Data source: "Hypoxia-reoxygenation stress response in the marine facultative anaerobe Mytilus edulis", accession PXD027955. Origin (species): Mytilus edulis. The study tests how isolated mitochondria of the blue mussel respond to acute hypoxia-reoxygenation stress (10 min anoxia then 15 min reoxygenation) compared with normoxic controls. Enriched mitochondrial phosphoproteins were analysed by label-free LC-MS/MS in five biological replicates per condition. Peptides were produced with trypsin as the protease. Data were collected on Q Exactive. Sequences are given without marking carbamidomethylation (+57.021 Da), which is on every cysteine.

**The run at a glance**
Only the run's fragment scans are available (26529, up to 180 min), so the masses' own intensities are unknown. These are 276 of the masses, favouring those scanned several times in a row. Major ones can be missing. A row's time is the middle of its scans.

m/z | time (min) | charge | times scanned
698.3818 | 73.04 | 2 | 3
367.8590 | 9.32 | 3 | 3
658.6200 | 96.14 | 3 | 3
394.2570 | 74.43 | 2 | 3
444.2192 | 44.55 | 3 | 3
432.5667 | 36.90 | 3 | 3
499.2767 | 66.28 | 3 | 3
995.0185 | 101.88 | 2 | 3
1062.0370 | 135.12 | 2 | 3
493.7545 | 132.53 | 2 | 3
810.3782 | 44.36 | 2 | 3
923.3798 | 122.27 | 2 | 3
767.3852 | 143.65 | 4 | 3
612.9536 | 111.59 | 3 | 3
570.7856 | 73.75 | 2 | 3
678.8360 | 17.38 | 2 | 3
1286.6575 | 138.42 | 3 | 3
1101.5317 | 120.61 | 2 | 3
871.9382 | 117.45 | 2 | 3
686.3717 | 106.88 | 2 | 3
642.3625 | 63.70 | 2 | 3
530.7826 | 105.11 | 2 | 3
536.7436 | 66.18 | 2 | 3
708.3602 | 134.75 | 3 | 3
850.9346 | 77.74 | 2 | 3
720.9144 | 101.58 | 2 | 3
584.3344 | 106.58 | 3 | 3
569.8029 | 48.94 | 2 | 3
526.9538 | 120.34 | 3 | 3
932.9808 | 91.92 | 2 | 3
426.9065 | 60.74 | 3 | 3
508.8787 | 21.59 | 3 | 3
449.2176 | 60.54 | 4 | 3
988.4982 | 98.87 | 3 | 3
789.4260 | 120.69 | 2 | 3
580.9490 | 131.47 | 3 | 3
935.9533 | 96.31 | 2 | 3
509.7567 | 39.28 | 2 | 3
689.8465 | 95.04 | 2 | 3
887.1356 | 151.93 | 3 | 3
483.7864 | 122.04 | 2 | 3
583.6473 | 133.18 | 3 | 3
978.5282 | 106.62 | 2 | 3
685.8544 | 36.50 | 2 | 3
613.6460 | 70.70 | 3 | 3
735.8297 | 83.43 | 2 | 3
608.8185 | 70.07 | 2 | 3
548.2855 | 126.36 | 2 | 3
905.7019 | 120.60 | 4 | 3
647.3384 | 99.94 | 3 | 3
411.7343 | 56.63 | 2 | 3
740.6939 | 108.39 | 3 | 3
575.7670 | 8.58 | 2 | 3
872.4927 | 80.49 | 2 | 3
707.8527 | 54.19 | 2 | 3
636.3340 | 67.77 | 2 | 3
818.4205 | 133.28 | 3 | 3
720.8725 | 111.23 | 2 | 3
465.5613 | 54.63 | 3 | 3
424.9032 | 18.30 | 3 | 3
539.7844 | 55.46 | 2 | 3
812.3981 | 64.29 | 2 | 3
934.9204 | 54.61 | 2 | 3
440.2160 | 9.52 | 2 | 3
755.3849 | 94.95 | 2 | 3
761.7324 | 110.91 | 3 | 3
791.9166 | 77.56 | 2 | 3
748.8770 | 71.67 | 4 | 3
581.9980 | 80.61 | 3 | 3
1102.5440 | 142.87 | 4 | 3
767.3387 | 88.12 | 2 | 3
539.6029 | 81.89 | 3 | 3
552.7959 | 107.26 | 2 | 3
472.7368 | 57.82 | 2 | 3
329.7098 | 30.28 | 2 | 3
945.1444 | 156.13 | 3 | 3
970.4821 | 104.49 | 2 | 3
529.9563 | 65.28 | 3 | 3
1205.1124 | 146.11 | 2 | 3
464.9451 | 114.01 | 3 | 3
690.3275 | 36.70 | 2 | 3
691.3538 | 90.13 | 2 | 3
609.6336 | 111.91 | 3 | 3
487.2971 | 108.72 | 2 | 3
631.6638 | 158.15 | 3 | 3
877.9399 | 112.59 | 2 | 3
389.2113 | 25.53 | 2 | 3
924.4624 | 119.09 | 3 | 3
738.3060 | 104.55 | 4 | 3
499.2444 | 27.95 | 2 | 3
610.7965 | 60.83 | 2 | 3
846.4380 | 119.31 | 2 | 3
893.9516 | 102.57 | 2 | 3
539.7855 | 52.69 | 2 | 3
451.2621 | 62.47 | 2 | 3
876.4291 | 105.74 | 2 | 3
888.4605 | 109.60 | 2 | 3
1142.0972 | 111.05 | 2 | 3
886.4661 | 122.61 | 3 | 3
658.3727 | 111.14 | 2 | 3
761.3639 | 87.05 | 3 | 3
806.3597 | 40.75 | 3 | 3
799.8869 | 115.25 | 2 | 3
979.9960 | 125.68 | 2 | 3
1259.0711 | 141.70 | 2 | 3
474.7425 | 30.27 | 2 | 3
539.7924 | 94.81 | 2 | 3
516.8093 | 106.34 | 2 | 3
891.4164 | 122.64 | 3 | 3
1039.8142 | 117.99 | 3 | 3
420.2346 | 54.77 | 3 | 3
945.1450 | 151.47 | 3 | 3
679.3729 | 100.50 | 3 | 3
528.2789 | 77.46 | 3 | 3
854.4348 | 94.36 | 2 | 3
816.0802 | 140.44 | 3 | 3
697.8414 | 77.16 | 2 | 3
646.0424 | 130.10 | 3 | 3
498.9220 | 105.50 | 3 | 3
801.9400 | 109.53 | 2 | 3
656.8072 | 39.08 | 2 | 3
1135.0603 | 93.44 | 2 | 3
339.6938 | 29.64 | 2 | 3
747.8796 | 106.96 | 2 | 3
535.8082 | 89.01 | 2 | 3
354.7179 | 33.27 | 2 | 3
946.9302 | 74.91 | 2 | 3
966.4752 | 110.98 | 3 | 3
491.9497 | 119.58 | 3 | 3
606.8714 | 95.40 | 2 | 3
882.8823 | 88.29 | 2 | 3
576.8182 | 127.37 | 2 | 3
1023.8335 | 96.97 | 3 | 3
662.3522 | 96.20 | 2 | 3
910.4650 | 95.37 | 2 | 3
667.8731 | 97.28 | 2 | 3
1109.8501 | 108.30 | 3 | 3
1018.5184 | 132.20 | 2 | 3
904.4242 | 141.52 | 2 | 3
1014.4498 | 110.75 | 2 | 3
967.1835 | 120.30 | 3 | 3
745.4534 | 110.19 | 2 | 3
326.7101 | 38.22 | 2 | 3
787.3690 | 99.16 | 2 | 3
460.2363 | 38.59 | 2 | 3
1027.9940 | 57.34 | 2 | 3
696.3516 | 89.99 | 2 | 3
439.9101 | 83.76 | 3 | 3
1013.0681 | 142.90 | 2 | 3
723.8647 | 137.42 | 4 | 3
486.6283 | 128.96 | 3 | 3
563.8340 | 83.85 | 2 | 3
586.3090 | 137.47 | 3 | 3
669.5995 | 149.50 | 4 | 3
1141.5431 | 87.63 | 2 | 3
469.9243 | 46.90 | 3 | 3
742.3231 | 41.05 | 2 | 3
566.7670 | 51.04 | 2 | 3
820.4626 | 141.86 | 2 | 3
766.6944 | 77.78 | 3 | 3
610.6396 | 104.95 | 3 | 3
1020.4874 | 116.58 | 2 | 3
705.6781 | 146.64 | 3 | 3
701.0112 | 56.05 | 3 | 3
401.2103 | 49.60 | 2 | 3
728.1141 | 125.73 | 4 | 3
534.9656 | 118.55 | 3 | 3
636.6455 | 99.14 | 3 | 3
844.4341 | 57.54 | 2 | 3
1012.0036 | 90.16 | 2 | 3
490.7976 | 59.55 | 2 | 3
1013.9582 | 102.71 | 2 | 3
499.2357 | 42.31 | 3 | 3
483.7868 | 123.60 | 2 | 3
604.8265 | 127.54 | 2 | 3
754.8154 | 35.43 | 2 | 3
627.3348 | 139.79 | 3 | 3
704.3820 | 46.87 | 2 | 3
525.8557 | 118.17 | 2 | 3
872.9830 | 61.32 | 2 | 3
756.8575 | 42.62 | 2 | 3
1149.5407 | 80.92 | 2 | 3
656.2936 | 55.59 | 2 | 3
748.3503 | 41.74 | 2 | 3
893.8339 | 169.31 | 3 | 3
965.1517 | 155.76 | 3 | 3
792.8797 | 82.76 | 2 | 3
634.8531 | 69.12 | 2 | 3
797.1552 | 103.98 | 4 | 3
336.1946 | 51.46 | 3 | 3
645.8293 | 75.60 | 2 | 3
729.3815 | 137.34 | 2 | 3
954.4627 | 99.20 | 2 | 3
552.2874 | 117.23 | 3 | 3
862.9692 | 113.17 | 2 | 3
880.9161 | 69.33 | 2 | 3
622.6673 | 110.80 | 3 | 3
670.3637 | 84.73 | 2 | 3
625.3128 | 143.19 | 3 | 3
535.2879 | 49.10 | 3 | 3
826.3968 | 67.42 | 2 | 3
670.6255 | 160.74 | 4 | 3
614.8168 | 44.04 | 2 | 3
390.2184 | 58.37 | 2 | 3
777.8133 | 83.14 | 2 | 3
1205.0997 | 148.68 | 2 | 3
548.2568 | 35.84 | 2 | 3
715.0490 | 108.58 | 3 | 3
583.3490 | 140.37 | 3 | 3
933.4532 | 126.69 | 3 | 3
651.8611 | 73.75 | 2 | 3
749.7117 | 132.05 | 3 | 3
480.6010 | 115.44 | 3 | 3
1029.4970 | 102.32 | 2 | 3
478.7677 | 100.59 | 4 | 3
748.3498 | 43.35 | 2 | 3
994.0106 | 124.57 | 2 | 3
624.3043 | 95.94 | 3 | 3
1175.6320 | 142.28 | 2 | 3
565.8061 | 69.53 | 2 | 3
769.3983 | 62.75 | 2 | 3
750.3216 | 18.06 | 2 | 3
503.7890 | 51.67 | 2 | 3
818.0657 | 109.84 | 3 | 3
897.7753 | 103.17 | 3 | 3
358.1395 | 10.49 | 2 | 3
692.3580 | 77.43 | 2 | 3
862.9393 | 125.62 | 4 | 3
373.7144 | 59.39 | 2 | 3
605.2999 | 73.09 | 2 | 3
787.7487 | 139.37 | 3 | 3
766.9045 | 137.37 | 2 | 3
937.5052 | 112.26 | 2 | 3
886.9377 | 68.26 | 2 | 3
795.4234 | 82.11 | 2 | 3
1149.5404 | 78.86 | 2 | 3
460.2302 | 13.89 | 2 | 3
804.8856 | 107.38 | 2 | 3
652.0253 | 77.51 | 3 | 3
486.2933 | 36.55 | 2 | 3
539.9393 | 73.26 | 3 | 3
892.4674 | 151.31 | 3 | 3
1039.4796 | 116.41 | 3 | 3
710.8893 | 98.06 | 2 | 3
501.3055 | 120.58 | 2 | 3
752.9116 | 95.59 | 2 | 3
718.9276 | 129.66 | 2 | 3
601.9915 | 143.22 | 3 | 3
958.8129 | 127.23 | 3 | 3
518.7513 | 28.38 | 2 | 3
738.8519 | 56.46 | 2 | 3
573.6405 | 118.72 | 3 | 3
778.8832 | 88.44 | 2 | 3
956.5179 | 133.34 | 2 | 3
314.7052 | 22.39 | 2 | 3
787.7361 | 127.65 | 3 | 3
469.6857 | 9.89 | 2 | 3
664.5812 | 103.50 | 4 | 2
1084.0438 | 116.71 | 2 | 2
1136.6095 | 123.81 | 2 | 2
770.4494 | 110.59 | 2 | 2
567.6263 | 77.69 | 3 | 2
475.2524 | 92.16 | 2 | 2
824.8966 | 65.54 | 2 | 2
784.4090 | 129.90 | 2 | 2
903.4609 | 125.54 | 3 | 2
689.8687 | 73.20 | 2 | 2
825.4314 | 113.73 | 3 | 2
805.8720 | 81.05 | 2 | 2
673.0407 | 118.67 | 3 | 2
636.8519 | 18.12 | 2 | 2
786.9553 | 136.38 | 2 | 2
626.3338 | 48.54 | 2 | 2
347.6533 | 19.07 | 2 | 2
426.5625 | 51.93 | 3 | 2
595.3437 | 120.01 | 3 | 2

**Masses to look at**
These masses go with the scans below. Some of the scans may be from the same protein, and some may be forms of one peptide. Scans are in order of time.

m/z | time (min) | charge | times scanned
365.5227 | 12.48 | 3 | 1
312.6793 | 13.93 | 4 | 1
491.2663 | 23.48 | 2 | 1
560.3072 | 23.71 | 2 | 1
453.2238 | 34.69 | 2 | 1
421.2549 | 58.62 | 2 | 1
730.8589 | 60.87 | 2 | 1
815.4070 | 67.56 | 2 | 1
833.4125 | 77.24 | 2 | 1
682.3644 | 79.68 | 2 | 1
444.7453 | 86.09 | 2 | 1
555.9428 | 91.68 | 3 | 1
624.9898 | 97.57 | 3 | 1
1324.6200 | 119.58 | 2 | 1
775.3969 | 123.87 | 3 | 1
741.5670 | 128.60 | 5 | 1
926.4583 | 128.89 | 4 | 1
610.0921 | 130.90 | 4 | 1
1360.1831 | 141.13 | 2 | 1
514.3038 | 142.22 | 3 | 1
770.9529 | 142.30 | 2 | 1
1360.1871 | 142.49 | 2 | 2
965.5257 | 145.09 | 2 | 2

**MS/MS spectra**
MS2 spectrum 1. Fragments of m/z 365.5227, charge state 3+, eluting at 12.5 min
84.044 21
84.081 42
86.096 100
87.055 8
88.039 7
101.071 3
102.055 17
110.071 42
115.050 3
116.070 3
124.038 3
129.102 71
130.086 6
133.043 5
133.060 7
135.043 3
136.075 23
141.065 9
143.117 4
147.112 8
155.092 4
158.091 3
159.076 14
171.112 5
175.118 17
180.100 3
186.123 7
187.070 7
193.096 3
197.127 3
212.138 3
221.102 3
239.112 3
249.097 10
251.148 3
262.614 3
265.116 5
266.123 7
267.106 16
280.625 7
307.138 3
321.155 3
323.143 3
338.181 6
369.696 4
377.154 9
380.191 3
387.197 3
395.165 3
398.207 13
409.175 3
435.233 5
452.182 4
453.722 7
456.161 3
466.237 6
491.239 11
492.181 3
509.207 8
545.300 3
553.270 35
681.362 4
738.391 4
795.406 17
Proposed peptide: LGEGGKSQYR
Conf.: 99%
Source protein: ATPeF0D (MEDL_6716, A0A8S3Q7P2)
Interpreted peaks: 84.044 = E-18 immonium, 84.081 = K-17 immonium, 86.096 = L/I immonium, 101.071 = Q immonium, 102.055 = E immonium, 136.075 = Y immonium, 143.117 = a2, 158.091 = y1-17, 171.112 = b2, 175.118 = y1, 321.155 = y2-17, 338.181 = y2, 369.696 = y6^2, 398.207 = y7^2, 453.722 = y8-18^2, 466.237 = y3, 491.239 = y9^2, 553.270 = y4, 681.362 = y5, 738.391 = y6, 795.406 = y7

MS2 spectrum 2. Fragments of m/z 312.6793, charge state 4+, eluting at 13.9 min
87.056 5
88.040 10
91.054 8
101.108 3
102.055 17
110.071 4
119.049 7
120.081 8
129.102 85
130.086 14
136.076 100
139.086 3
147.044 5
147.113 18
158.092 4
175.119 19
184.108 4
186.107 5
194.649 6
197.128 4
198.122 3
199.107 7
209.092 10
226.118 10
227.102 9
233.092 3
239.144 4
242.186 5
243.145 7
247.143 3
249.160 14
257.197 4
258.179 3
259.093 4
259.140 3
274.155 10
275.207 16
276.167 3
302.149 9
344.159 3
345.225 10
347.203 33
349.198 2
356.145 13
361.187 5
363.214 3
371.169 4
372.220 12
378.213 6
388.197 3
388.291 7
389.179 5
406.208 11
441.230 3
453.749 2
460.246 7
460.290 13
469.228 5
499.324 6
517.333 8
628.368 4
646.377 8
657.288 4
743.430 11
Proposed peptide: VNKYPEEIKK
Conf.: 99%
Source protein: ATPeF0D (MEDL_6716, A0A8S3Q7P2)
Interpreted peaks: 87.056 = N immonium, 101.108 = K immonium, 102.055 = E immonium, 129.102 = y1-18, 130.086 = y1-17, 136.076 = Y immonium, 147.113 = y1, 194.649 = y3^2, 257.197 = y2-18, 258.179 = y2-17, 275.207 = y2, 356.145 = internal PEE, 363.214 = y6-18^2, 372.220 = y6^2, 388.291 = y3, 406.208 = internal NKY, 453.749 = y7^2, 469.228 = internal PEEI, 499.324 = y4-18, 517.333 = y4, 628.368 = y5-18, 646.377 = y5, 743.430 = y6

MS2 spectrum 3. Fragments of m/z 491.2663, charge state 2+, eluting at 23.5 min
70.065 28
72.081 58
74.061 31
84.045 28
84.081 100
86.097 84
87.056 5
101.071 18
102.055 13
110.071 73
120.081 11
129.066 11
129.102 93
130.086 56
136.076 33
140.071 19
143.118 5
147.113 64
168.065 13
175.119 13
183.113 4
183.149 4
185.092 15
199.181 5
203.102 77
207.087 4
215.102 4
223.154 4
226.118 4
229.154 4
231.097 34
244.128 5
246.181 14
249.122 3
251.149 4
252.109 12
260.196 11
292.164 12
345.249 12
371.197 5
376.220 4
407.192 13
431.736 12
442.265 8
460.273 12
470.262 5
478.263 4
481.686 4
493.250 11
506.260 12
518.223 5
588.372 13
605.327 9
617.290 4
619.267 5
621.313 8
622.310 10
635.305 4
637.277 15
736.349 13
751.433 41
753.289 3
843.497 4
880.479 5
Proposed peptide: TEYKDVVK
Conf.: 99%
Source protein: Amino acid transporter (MEDL_66542, A0A8S3VD63)
Interpreted peaks: 72.081 = V immonium, 74.061 = a1, 84.045 = E-18 immonium, 84.081 = K-17 immonium, 102.055 = E immonium, 129.102 = y1-18, 130.086 = y1-17, 136.076 = Y immonium, 147.113 = y1, 203.102 = a2, 215.102 = internal DV, 229.154 = y2-17, 231.097 = b2, 244.128 = internal KD, 246.181 = y2, 292.164 = internal YK, 345.249 = y3, 376.220 = y6^2, 407.192 = internal YKD, 431.736 = y7-18^2, 442.265 = y4-18, 460.273 = y4, 506.260 = internal YKDV, 588.372 = y5, 619.267 = b5-18, 637.277 = b5, 736.349 = b6, 751.433 = y6, 880.479 = y7

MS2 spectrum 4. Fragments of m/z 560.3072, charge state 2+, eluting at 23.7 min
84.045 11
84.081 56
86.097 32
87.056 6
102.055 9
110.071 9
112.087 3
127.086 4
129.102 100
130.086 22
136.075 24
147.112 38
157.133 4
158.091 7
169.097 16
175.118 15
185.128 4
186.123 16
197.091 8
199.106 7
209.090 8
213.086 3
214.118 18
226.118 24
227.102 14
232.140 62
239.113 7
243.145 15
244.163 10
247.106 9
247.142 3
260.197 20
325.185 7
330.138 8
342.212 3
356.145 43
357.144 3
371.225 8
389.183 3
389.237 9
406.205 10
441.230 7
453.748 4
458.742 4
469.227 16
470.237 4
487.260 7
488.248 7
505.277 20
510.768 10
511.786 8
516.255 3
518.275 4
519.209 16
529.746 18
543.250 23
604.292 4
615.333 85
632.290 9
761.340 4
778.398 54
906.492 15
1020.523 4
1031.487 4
Against scan 2, this peptide measures about 128.09 Da lighter. Recurring here: scan 2's y1. Shifted by that mass: that scan's y3 to 260.197 (y2 here), y4 to 389.237 (y3 here), y5 to 518.275 (y4 here), y6 to 615.333 (y5 here).
Proposed peptide: VNKYPEEIK
Conf.: 99%
Source protein: ATPeF0D (MEDL_6716, A0A8S3Q7P2)
Interpreted peaks: 84.045 = E-18 immonium, 84.081 = K-17 immonium, 86.097 = L/I immonium, 87.056 = N immonium, 102.055 = E immonium, 129.102 = y1-18, 130.086 = y1-17, 136.075 = Y immonium, 147.112 = y1, 186.123 = a2, 197.091 = b2-17, 199.106 = internal PE-28, 209.090 = internal PE-18, 214.118 = b2, 227.102 = internal PE, 243.145 = internal NK, 260.197 = y2, 325.185 = b3-17, 342.212 = b3, 356.145 = internal PEE, 371.225 = y3-18, 389.237 = y3, 406.205 = internal NKY, 453.748 = y7^2, 469.227 = internal PEEI, 487.260 = b8^2, 488.248 = b4-17, 505.277 = b4, 510.768 = y8^2, 518.275 = y4, 519.209 = internal YPEE, 615.333 = y5, 778.398 = y6, 906.492 = y7, 1020.523 = y8

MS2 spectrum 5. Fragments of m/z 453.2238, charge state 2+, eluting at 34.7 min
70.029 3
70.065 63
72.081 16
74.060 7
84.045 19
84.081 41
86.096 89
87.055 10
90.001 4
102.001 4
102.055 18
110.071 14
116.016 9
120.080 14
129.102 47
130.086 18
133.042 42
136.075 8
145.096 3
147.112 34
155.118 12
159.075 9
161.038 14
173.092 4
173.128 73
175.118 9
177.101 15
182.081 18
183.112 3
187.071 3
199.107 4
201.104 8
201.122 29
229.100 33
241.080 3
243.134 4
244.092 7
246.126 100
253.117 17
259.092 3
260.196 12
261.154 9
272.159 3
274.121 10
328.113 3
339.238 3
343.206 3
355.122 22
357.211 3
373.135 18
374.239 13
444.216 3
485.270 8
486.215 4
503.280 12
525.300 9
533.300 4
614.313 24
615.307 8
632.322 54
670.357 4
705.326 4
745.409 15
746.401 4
Proposed peptide: CLEENLK
Conf.: 99%
Source protein: Amino acid transporter (MEDL_66542, A0A8S3VD63)
Interpreted peaks: 84.045 = E-18 immonium, 84.081 = K-17 immonium, 86.096 = L/I immonium, 87.055 = N immonium, 102.055 = E immonium, 129.102 = y1-18, 130.086 = y1-17, 133.042 = a1, 147.112 = y1, 241.080 = internal EE-18, 243.134 = internal LE, 244.092 = internal EN, 246.126 = a2, 259.092 = internal EE, 260.196 = y2, 274.121 = b2, 355.122 = internal EEN-18, 357.211 = y3-17, 373.135 = internal EEN, 374.239 = y3, 444.216 = prec-18^2, 485.270 = y4-18, 486.215 = internal LEEN, 503.280 = y4, 614.313 = y5-18, 632.322 = y5, 745.409 = y6

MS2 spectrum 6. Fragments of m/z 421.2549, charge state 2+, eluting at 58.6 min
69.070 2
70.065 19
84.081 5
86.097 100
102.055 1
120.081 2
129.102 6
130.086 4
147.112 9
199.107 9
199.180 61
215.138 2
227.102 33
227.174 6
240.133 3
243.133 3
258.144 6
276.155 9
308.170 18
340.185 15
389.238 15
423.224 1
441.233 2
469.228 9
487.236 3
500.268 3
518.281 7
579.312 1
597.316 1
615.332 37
Proposed peptide: LIPEIEK
Conf.: 98%
Source protein: ATPeF0D (MEDL_6716, A0A8S3Q7P2)
Interpreted peaks: 70.065 = P immonium, 84.081 = K-17 immonium, 86.097 = L/I immonium, 102.055 = E immonium, 129.102 = y1-18, 130.086 = y1-17, 147.112 = y1, 199.107 = internal PE-28, 199.180 = a2, 215.138 = internal EI-28, 227.102 = internal PE, 227.174 = b2, 243.133 = internal EI, 258.144 = y2-18, 276.155 = y2, 308.170 = y5^2, 340.185 = internal IPE, 389.238 = y3, 469.228 = internal PEIE, 500.268 = y4-18, 518.281 = y4, 597.316 = y5-18, 615.332 = y5

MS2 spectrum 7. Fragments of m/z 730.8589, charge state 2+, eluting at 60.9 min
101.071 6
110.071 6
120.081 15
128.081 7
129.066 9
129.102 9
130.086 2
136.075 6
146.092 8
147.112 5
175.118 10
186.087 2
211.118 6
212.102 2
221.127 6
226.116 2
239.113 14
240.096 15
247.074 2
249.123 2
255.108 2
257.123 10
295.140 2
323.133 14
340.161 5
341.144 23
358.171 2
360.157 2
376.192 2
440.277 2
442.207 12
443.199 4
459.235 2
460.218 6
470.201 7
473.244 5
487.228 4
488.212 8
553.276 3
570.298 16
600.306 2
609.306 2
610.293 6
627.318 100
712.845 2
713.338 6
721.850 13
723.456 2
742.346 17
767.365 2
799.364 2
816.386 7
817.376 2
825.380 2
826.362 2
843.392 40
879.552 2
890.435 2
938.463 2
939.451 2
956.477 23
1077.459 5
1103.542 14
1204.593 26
Proposed peptide: QQTFLTDGPPSNR
Conf.: 99%
Source protein: CYP4B1 (MEDL_25136, A0A8S3RXD2)
Interpreted peaks: 101.071 = a1, 120.081 = F immonium, 175.118 = y1, 221.127 = internal TF-28, 239.113 = b2-18, 240.096 = b2-17, 249.123 = internal TF, 257.123 = b2, 340.161 = b3-18, 341.144 = b3-17, 358.171 = b3, 376.192 = y3, 473.244 = y4, 487.228 = b4-18, 488.212 = b4-17, 553.276 = y5-17, 570.298 = y5, 600.306 = b5-18, 609.306 = y6-18, 610.293 = y6-17, 627.318 = y6, 721.850 = prec-18^2, 742.346 = y7, 816.386 = b7-18, 817.376 = b7-17, 825.380 = y8-18, 826.362 = y8-17, 843.392 = y8, 938.463 = y9-18, 939.451 = y9-17, 956.477 = y9, 1103.542 = y10, 1204.593 = y11

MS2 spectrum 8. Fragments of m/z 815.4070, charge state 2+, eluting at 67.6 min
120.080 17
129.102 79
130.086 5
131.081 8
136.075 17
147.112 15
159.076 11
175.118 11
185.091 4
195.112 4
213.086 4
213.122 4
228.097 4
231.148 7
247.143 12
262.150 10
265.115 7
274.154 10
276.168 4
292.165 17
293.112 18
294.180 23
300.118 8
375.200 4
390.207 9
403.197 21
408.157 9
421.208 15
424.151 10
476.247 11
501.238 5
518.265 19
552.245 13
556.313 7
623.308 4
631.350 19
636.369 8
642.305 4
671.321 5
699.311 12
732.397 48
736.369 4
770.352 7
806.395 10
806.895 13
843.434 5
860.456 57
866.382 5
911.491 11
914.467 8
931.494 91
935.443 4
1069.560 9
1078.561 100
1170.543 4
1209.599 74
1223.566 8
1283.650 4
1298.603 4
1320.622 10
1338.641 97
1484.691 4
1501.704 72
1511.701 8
Proposed peptide: KYEMFAQTLQQSR
Conf.: 99%
Source protein: VCP (MEDL_2453, A0A8S3PVZ6)
Interpreted peaks: 120.080 = F immonium, 136.075 = Y immonium, 175.118 = y1, 262.150 = y2, 265.115 = internal YE-28, 274.154 = b2-18, 292.165 = b2, 293.112 = internal YE, 390.207 = y3, 403.197 = b3-18, 408.157 = internal EMF, 421.208 = b3, 424.151 = internal YEM, 501.238 = y4-17, 518.265 = y4, 552.245 = b4, 631.350 = y5, 671.321 = a5, 699.311 = b5, 732.397 = y6, 770.352 = b6, 806.395 = prec-18^2, 806.895 = prec-17^2, 843.434 = y7-17, 860.456 = y7, 914.467 = y8-17, 931.494 = y8, 1078.561 = y9, 1209.599 = y10, 1223.566 = b10-17, 1320.622 = y11-18, 1338.641 = y11, 1501.704 = y12

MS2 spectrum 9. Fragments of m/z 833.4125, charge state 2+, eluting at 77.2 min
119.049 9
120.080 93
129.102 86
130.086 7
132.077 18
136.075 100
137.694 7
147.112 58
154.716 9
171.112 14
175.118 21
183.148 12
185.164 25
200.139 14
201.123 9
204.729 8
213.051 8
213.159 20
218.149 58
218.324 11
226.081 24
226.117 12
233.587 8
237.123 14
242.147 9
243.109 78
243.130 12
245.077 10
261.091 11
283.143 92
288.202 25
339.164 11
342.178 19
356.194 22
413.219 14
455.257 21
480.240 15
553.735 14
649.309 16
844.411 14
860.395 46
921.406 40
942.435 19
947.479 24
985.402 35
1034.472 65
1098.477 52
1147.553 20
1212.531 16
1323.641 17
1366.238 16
Proposed peptide: VINQLLTEM(ox)DGMSAK
Conf.: 75%
Close rivals: VINQLLTEMDGM(ox)SAK, 15%
Same sequence; the site is what is uncertain.
Source protein: VCP (MEDL_2453, A0A8S3PVZ6)
Interpreted peaks (top candidate): 129.102 = y1-18, 130.086 = y1-17, 147.112 = y1, 185.164 = a2, 200.139 = y2-18, 201.123 = y2-17, 213.159 = b2, 218.149 = y2, 356.194 = internal INQ, 455.257 = b4, 985.402 = y9, 1034.472 = y10-64, 1098.477 = y10

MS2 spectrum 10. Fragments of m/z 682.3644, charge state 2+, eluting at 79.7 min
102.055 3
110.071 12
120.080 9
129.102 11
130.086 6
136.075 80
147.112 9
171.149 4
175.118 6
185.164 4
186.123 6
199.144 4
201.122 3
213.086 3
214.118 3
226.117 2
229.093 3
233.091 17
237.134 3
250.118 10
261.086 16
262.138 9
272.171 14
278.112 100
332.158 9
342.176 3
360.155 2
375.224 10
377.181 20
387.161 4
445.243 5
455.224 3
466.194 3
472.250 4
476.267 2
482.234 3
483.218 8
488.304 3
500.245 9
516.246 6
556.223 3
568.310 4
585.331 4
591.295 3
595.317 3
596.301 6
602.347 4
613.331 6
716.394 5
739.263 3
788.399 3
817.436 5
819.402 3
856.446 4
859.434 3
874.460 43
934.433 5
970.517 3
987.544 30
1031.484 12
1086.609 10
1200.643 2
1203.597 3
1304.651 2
Proposed peptide: YNVLGTNNIIDK
Conf.: 99%
Source protein: HNRNPUL1 (MEDL_64913, A0A8S3V861)
Interpreted peaks: 129.102 = y1-18, 130.086 = y1-17, 136.075 = Y immonium, 147.112 = y1, 186.123 = internal NV-28, 214.118 = internal NV, 229.093 = internal NN, 250.118 = a2, 261.086 = b2-17, 262.138 = y2, 278.112 = b2, 342.176 = internal NNI, 360.155 = b3-17, 375.224 = y3, 377.181 = b3, 387.161 = internal GTNN, 472.250 = b4-18, 488.304 = y4, 602.347 = y5, 716.394 = y6, 817.436 = y7, 856.446 = y8-18, 874.460 = y8, 970.517 = y9-17, 987.544 = y9, 1086.609 = y10, 1200.643 = y11
Probably mixed in: IGYPDEVDLESK [z=2] - 476.267 = y4, 591.295 = y5, 819.402 = y7, 934.433 = y8, 1031.484 = y9

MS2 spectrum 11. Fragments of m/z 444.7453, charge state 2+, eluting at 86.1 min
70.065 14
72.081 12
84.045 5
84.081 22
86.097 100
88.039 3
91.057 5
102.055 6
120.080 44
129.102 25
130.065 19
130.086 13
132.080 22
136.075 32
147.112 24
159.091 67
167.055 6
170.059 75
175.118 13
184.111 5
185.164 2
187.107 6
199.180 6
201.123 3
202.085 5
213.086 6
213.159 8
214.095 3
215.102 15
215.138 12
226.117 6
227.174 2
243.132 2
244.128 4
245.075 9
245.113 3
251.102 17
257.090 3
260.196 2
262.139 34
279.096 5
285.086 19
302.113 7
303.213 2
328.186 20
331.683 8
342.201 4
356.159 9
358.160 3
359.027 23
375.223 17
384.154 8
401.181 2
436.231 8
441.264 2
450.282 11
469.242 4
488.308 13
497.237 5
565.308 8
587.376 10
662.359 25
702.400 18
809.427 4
Proposed peptide: WDVLIDK
Conf.: 99%
Source protein: HNRNPUL1 (MEDL_64913, A0A8S3V861)
Interpreted peaks: 72.081 = V immonium, 84.081 = K-17 immonium, 86.097 = L/I immonium, 88.039 = D immonium, 129.102 = y1-18, 130.086 = y1-17, 147.112 = y1, 159.091 = W immonium, 244.128 = y2-18, 245.113 = y2-17, 262.139 = y2, 302.113 = b2, 328.186 = internal DVL, 342.201 = internal LID, 375.223 = y3, 401.181 = b3, 436.231 = prec-17^2, 488.308 = y4, 587.376 = y5, 702.400 = y6

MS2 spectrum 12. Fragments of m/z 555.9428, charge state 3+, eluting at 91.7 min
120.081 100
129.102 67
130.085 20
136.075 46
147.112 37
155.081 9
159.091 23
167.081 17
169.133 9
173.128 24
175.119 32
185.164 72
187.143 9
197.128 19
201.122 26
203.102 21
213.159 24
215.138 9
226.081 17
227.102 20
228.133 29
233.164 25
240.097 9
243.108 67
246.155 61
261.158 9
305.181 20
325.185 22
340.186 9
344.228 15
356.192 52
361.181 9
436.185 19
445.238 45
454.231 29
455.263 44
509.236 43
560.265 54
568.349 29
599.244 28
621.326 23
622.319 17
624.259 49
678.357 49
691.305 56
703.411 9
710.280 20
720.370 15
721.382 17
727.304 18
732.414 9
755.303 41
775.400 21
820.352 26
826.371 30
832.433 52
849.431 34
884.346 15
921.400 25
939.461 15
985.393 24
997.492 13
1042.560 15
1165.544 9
Proposed peptide: VINQLLTEMDGM(ox)SAK
Conf.: 99%
Source protein: VCP (MEDL_2453, A0A8S3PVZ6)
Interpreted peaks: 129.102 = y1-18, 130.085 = y1-17, 147.112 = y1, 185.164 = a2, 201.122 = y2-17, 213.159 = b2, 305.181 = y3, 356.192 = internal INQ, 445.238 = y5-64, 455.263 = b4, 509.236 = y5, 560.265 = y6-64, 568.349 = b5, 624.259 = y6, 691.305 = y7-64, 755.303 = y7, 820.352 = y8-64, 884.346 = y8, 921.400 = y9-64, 985.393 = y9, 1042.560 = b9

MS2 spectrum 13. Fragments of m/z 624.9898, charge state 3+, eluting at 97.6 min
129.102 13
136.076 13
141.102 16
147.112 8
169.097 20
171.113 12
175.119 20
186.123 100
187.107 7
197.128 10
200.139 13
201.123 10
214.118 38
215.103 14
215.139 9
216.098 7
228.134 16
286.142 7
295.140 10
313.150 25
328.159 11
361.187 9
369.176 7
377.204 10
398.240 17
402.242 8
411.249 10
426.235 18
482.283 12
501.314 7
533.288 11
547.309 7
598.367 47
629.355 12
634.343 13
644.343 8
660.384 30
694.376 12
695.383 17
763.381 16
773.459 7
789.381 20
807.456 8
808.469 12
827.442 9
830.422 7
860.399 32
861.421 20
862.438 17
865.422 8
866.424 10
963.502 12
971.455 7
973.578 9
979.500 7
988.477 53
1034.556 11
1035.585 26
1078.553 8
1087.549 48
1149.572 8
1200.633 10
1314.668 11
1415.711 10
Proposed peptide: NVFPTNIVQACFAHVR
Conf.: 99%
Source protein: Amino acid transporter (MEDL_66542, A0A8S3VD63)
Interpreted peaks: 175.119 = y1, 186.123 = a2, 214.118 = b2, 295.140 = internal PTN-18, 313.150 = internal PTN, 361.187 = b3, 411.249 = y3, 426.235 = internal PTNI, 482.283 = y4, 629.355 = y5, 789.381 = y6, 830.422 = y14^2, 971.455 = y8-17, 988.477 = y8, 1087.549 = y9, 1200.633 = y10, 1314.668 = y11, 1415.711 = y12
Probably mixed in: NVNLIFAVTEK [z=2] - 147.112 = y1, 328.159 = b3, 377.204 = y3, 547.309 = y5, 694.376 = y6, 807.456 = y7

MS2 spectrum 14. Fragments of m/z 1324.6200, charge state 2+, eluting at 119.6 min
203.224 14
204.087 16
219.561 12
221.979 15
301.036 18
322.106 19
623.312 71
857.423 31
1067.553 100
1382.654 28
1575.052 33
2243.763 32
Proposed peptide: VGWSASTTSM(ox)QLGEEPLSFGFGGTGK isolated at M+1
Conf.: 55%
Close rivals: VGW(ox)SASTTSMQLGEEPLSFGFGGTGK isolated at M+1, 5%; other, 40%
Same sequence; the site is what is uncertain.
Source protein: HNRNPUL1 (MEDL_64913, A0A8S3V861), if the peptide is right
Interpreted peaks (top candidate): 623.312 = y7, 857.423 = y9, 1067.553 = y11, 1382.654 = y14

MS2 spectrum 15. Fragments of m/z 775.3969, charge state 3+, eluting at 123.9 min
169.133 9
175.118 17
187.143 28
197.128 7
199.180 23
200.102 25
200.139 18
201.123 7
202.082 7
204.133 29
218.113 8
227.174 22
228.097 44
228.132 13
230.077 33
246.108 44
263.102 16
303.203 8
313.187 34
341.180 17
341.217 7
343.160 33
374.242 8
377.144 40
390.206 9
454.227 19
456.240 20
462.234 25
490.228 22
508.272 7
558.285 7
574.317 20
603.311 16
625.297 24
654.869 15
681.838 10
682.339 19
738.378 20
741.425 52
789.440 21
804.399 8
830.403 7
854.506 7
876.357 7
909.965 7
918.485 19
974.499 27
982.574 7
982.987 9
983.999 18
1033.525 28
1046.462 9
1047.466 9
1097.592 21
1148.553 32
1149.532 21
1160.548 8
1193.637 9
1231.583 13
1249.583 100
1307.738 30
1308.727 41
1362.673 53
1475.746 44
Proposed peptide: no peptide assigned

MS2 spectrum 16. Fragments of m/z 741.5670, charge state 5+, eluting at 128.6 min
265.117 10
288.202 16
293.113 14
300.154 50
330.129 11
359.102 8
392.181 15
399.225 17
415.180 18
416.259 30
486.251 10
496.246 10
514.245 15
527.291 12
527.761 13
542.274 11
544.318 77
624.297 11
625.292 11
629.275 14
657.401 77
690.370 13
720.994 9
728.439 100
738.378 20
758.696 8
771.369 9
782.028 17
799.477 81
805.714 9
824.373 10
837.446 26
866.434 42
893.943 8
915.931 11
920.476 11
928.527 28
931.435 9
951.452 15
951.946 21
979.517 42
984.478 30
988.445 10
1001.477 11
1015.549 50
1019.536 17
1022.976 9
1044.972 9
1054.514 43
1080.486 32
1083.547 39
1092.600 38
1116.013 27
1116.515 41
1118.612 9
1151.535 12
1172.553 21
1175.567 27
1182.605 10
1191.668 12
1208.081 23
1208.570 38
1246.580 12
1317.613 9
Proposed peptide: LADDVDLEQVASETHGHVGADLAALCSEAALQQIR isolated at M+1
Conf.: 99%
Source protein: VCP (MEDL_2453, A0A8S3PVZ6)
Interpreted peaks: 288.202 = y2, 300.154 = b3, 330.129 = internal DDV, 415.180 = b4, 416.259 = y3, 486.251 = a5, 514.245 = b5, 527.291 = y4-17, 544.318 = y4, 629.275 = b6, 657.401 = y5, 728.439 = y6, 799.477 = y7, 805.714 = b24^3, 1015.549 = y9, 1022.976 = b20^2, 1080.486 = b21^2, 1172.553 = b23^2, 1175.567 = y10, 1208.081 = b24^2

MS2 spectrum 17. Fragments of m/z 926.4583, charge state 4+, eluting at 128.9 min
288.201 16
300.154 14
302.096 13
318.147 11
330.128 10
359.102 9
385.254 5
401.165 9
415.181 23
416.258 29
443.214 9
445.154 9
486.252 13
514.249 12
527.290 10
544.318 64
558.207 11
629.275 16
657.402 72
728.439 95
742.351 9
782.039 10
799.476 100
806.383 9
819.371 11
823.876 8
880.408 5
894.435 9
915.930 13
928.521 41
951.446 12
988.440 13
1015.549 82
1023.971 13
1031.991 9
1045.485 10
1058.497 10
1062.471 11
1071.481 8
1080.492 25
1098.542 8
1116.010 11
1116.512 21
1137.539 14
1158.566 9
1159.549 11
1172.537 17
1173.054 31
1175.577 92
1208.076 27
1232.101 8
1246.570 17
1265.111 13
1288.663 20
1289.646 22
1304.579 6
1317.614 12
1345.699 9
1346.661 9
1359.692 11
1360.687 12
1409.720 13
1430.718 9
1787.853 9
Proposed peptide: LADDVDLEQVASETHGHVGADLAALCSEAALQQIR
Conf.: 99%
Source protein: VCP (MEDL_2453, A0A8S3PVZ6)
Interpreted peaks: 288.201 = y2, 300.154 = b3, 302.096 = internal ADD, 330.128 = internal DDV, 401.165 = internal ADDV, 415.181 = b4, 416.258 = y3, 443.214 = internal DVDL, 445.154 = internal DDVD, 486.252 = a5, 514.249 = b5, 527.290 = y4-17, 544.318 = y4, 629.275 = b6, 657.402 = y5, 728.439 = y6, 742.351 = b7, 782.039 = b23^3, 799.476 = y7, 928.521 = y8, 1015.549 = y9, 1071.481 = b21-18^2, 1080.492 = b21^2, 1158.566 = y10-17, 1175.577 = y10, 1208.076 = b24^2, 1288.663 = y11, 1359.692 = y12, 1360.687 = y12 isotope

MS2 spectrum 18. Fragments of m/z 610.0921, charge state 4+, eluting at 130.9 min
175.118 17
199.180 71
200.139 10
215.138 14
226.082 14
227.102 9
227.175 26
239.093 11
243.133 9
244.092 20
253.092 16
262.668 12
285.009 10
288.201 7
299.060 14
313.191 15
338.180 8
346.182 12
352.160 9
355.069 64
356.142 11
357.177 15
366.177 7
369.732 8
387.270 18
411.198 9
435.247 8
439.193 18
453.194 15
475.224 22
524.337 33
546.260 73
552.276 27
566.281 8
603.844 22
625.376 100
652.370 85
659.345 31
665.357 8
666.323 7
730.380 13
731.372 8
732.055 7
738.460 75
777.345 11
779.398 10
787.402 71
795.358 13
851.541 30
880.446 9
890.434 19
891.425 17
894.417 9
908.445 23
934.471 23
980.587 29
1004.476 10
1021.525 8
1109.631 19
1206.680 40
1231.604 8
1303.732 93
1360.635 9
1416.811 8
Proposed peptide: LLENLSVDHLPPEEIITHVLR
Conf.: 99%
Source protein: HNRNPUL1 (MEDL_64913, A0A8S3V861)
Interpreted peaks: 175.118 = y1, 199.180 = a2, 215.138 = internal IT, 226.082 = internal EN-18, 227.102 = internal PE, 227.175 = b2, 243.133 = internal LE, 244.092 = internal EN, 253.092 = internal DH, 262.668 = y4^2, 288.201 = y2, 313.191 = y5^2, 338.180 = internal THV, 352.160 = internal VDH, 356.142 = internal PEE, 357.177 = internal LEN, 366.177 = internal DHL, 369.732 = y6^2, 387.270 = y3, 435.247 = y11^3, 439.193 = internal SVDH, 453.194 = internal PPEE, 566.281 = internal PPEEI, 603.844 = y10^2, 625.376 = y5, 652.370 = y11^2, 738.460 = y6, 851.541 = y7, 980.587 = y8, 1021.525 = b9, 1109.631 = y9, 1206.680 = y10, 1303.732 = y11, 1416.811 = y12

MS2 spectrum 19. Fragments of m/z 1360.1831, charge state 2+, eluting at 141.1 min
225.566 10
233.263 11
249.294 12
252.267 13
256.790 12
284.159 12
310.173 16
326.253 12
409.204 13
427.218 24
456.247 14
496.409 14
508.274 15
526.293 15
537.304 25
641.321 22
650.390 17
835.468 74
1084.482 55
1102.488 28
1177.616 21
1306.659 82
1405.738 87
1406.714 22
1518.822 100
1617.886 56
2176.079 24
Proposed peptide: ELTTVDEENAVIVENLDGQINLYK
Conf.: 90%
Source protein: ATPeF0D (MEDL_6716, A0A8S3Q7P2)
Interpreted peaks: 310.173 = y2, 427.218 = b4-18, 456.247 = internal IVEN, 526.293 = b5-18, 537.304 = y4, 641.321 = b6-18, 650.390 = y5, 835.468 = y7, 1084.482 = b10-18, 1102.488 = b10, 1177.616 = y10, 1306.659 = y11, 1405.738 = y12, 1518.822 = y13, 1617.886 = y14, 2176.079 = y19

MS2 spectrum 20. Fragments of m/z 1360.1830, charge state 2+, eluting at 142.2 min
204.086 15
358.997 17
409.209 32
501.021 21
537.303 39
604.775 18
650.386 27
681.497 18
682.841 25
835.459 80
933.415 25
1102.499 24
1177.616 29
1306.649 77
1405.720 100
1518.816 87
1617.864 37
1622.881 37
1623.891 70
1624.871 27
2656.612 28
The same precursor as scan 19. The peaks in common include that scan's y4, y5, y7, y10, y11, y12, y13 and y14.
Proposed peptide: ELTTVDEENAVIVENLDGQINLYK
Conf.: 90%
Source protein: ATPeF0D (MEDL_6716, A0A8S3Q7P2)
Interpreted peaks: 537.303 = y4, 650.386 = y5, 835.459 = y7, 1102.499 = b10, 1177.616 = y10, 1306.649 = y11, 1405.720 = y12, 1518.816 = y13, 1617.864 = y14

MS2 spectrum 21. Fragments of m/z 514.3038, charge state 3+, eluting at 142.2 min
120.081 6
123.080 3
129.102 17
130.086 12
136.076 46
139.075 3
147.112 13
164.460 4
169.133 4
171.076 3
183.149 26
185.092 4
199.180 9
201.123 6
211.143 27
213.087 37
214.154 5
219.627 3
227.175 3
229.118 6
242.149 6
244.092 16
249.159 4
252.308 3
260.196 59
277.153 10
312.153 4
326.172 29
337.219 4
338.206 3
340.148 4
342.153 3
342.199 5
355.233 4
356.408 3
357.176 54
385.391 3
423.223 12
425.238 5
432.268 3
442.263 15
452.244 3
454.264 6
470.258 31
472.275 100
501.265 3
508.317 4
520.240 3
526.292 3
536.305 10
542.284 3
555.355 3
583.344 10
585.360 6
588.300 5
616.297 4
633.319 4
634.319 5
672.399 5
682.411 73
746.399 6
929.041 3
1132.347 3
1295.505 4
Proposed peptide: LDQLIYIPLPDLK
Conf.: 99%
Source protein: VCP (MEDL_2453, A0A8S3PVZ6)
Interpreted peaks: 129.102 = y1-18, 130.086 = y1-17, 136.076 = Y immonium, 147.112 = y1, 183.149 = internal IP-28, 185.092 = internal PD-28, 199.180 = internal LI-28, 201.123 = a2, 211.143 = internal IP, 213.087 = internal PD, 214.154 = internal QL-28, 227.175 = internal LI, 229.118 = b2, 242.149 = internal QL, 244.092 = internal DQ, 249.159 = internal IY-28, 260.196 = y2, 277.153 = internal IY, 326.172 = internal LPD, 340.148 = b3-17, 355.233 = internal QLI, 357.176 = b3, 423.223 = internal PLPD, 442.263 = a4, 454.264 = y4-18, 470.258 = b4, 472.275 = y4, 536.305 = internal PLPDL, 583.344 = b5, 585.360 = y5, 682.411 = y6, 746.399 = b6

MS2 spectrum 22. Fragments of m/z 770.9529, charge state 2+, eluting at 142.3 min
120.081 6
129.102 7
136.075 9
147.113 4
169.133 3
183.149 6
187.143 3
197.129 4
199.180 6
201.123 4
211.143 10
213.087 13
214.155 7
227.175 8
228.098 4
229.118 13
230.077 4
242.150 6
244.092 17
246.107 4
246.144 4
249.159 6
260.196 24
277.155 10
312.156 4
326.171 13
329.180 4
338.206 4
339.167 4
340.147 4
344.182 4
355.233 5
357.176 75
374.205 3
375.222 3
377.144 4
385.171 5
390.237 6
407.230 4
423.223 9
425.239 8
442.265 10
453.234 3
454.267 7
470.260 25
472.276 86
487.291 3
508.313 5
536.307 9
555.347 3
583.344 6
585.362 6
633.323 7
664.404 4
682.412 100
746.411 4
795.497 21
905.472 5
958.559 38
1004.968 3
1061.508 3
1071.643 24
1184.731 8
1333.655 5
Same neutral mass as scan 21, at another charge and at about the same time. The peaks in common include scan 21's b4, b5, b6, y1, y2, y4, y5 and y6.
Proposed peptide: LDQLIYIPLPDLK
Conf.: 99%
Source protein: VCP (MEDL_2453, A0A8S3PVZ6)
Interpreted peaks: 129.102 = y1-18, 136.075 = Y immonium, 147.113 = y1, 183.149 = internal IP-28, 199.180 = internal LI-28, 201.123 = a2, 211.143 = internal IP, 213.087 = internal PD, 214.155 = internal QL-28, 227.175 = internal LI, 229.118 = b2, 242.150 = internal QL, 244.092 = internal DQ, 249.159 = internal IY-28, 260.196 = y2, 277.155 = internal IY, 326.171 = internal LPD, 329.180 = a3, 339.167 = b3-18, 340.147 = b3-17, 355.233 = internal QLI, 357.176 = b3, 374.205 = internal YIP, 375.222 = y3, 390.237 = internal LIY, 423.223 = internal PLPD, 442.265 = a4, 453.234 = b4-17, 454.267 = y4-18, 470.260 = b4, 472.276 = y4, 487.291 = internal IYIP, 536.307 = internal PLPDL, 555.347 = a5, 583.344 = b5, 585.362 = y5, 664.404 = y6-18, 682.412 = y6, 746.411 = b6, 795.497 = y7, 958.559 = y8, 1071.643 = y9, 1184.731 = y10

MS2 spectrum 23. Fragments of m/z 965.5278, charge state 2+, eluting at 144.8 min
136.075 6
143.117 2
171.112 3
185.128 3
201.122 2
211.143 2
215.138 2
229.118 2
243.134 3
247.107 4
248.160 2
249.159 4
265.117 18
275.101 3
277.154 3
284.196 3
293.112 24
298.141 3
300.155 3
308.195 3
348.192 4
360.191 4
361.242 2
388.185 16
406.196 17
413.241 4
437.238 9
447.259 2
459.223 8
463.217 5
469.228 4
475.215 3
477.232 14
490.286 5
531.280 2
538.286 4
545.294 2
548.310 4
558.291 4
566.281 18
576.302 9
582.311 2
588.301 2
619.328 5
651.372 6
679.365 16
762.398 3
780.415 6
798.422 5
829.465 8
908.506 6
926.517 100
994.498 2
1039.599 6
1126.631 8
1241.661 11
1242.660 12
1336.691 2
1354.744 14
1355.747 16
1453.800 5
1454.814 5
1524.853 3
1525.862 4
Proposed peptide: EYIAVLDSLPPLEEITK
Conf.: 99%
Source protein: ATPeF0D (MEDL_6716, A0A8S3Q7P2)
Interpreted peaks: 136.075 = Y immonium, 143.117 = internal AV-28, 171.112 = internal AV, 185.128 = internal IA, 201.122 = internal SL, 211.143 = internal LP, 215.138 = internal IT, 229.118 = internal LD, 243.134 = internal LE, 248.160 = y2, 249.159 = internal YI-28, 265.117 = a2, 275.101 = b2-18, 277.154 = internal YI, 284.196 = internal IAV, 293.112 = b2, 308.195 = internal LPP, 348.192 = internal YIA, 361.242 = y3, 388.185 = b3-18, 406.196 = b3, 437.238 = internal PPLE, 447.259 = internal YIAV, 459.223 = b4-18, 469.228 = internal PLEE, 477.232 = b4, 490.286 = y4, 548.310 = a5, 558.291 = b5-18, 566.281 = internal PPLEE, 576.302 = b5, 582.311 = internal PLEEI, 619.328 = y5, 679.365 = internal PPLEEI, 829.465 = y7, 908.506 = y8-18, 926.517 = y8, 1039.599 = y9, 1126.631 = y10, 1241.661 = y11, 1242.660 = y11 isotope, 1354.744 = y12, 1355.747 = y12 isotope, 1453.800 = y13, 1454.814 = y13 isotope, 1524.853 = y14, 1525.862 = y14 isotope

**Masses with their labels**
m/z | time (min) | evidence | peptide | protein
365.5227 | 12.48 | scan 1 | LGEGGKSQYR | ATPeF0D (A0A8S3Q7P2)
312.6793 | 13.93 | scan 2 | VNKYPEEIKK | ATPeF0D (A0A8S3Q7P2)
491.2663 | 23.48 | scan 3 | TEYKDVVK | Amino acid transporter (A0A8S3VD63)
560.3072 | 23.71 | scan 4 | VNKYPEEIK | ATPeF0D (A0A8S3Q7P2)
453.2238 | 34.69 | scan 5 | CLEENLK | Amino acid transporter (A0A8S3VD63)
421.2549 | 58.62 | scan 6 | LIPEIEK | ATPeF0D (A0A8S3Q7P2)
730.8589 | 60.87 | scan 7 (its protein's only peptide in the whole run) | QQTFLTDGPPSNR | CYP4B1 (A0A8S3RXD2) (rests on one peptide)
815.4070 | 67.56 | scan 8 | KYEMFAQTLQQSR | VCP (A0A8S3PVZ6)
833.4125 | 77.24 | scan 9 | VINQLLTEM(ox)DGMSAK (site uncertain) | VCP (A0A8S3PVZ6)
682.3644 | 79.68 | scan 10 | YNVLGTNNIIDK | HNRNPUL1 (A0A8S3V861)
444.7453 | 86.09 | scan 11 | WDVLIDK | HNRNPUL1 (A0A8S3V861)
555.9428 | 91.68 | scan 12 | VINQLLTEMDGM(ox)SAK | VCP (A0A8S3PVZ6)
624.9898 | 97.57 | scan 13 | NVFPTNIVQACFAHVR | Amino acid transporter (A0A8S3VD63)
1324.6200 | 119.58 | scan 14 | VGWSASTTSM(ox)QLGEEPLSFGFGGTGK isolated at M+1 (uncertain) | HNRNPUL1 (A0A8S3V861), if the peptide is right
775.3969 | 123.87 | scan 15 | no label | -
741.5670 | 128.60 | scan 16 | LADDVDLEQVASETHGHVGADLAALCSEAALQQIR isolated at M+1 | VCP (A0A8S3PVZ6)
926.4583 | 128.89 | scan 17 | LADDVDLEQVASETHGHVGADLAALCSEAALQQIR | VCP (A0A8S3PVZ6)
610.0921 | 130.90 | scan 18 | LLENLSVDHLPPEEIITHVLR | HNRNPUL1 (A0A8S3V861)
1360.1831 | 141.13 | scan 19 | ELTTVDEENAVIVENLDGQINLYK | ATPeF0D (A0A8S3Q7P2)
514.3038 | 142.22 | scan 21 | LDQLIYIPLPDLK | VCP (A0A8S3PVZ6)
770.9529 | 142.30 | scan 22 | LDQLIYIPLPDLK | VCP (A0A8S3PVZ6)
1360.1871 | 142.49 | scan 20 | ELTTVDEENAVIVENLDGQINLYK | ATPeF0D (A0A8S3Q7P2)
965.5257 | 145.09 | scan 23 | EYIAVLDSLPPLEEITK | ATPeF0D (A0A8S3Q7P2)

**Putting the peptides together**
- Scans 1, 2, 4, 6, 19, 20 and 23: 6 peptides of ATPeF0D (MEDL_6716, A0A8S3Q7P2). These scans cover residues 20-29, 42-51 and 88-135 of its 177 residues.
- Scans 3, 5 and 13: 3 peptides of Amino acid transporter (MEDL_66542, A0A8S3VD63). These scans cover residues 178-201 and 406-412 of its 588 residues.
- Scans 8, 9, 12, 16, 17, 21 and 22: 4 peptides of VCP (MEDL_2453, A0A8S3PVZ6). These scans cover residues 281-315, 505-519, 544-556 and 660-672 of its 709 residues.
- Scans 10, 11 and 18: 3 peptides of HNRNPUL1 (MEDL_64913, A0A8S3V861). These scans cover residues 672-692, 860-871 and 887-893 of its 1231 residues. Scan 14 may belong here too.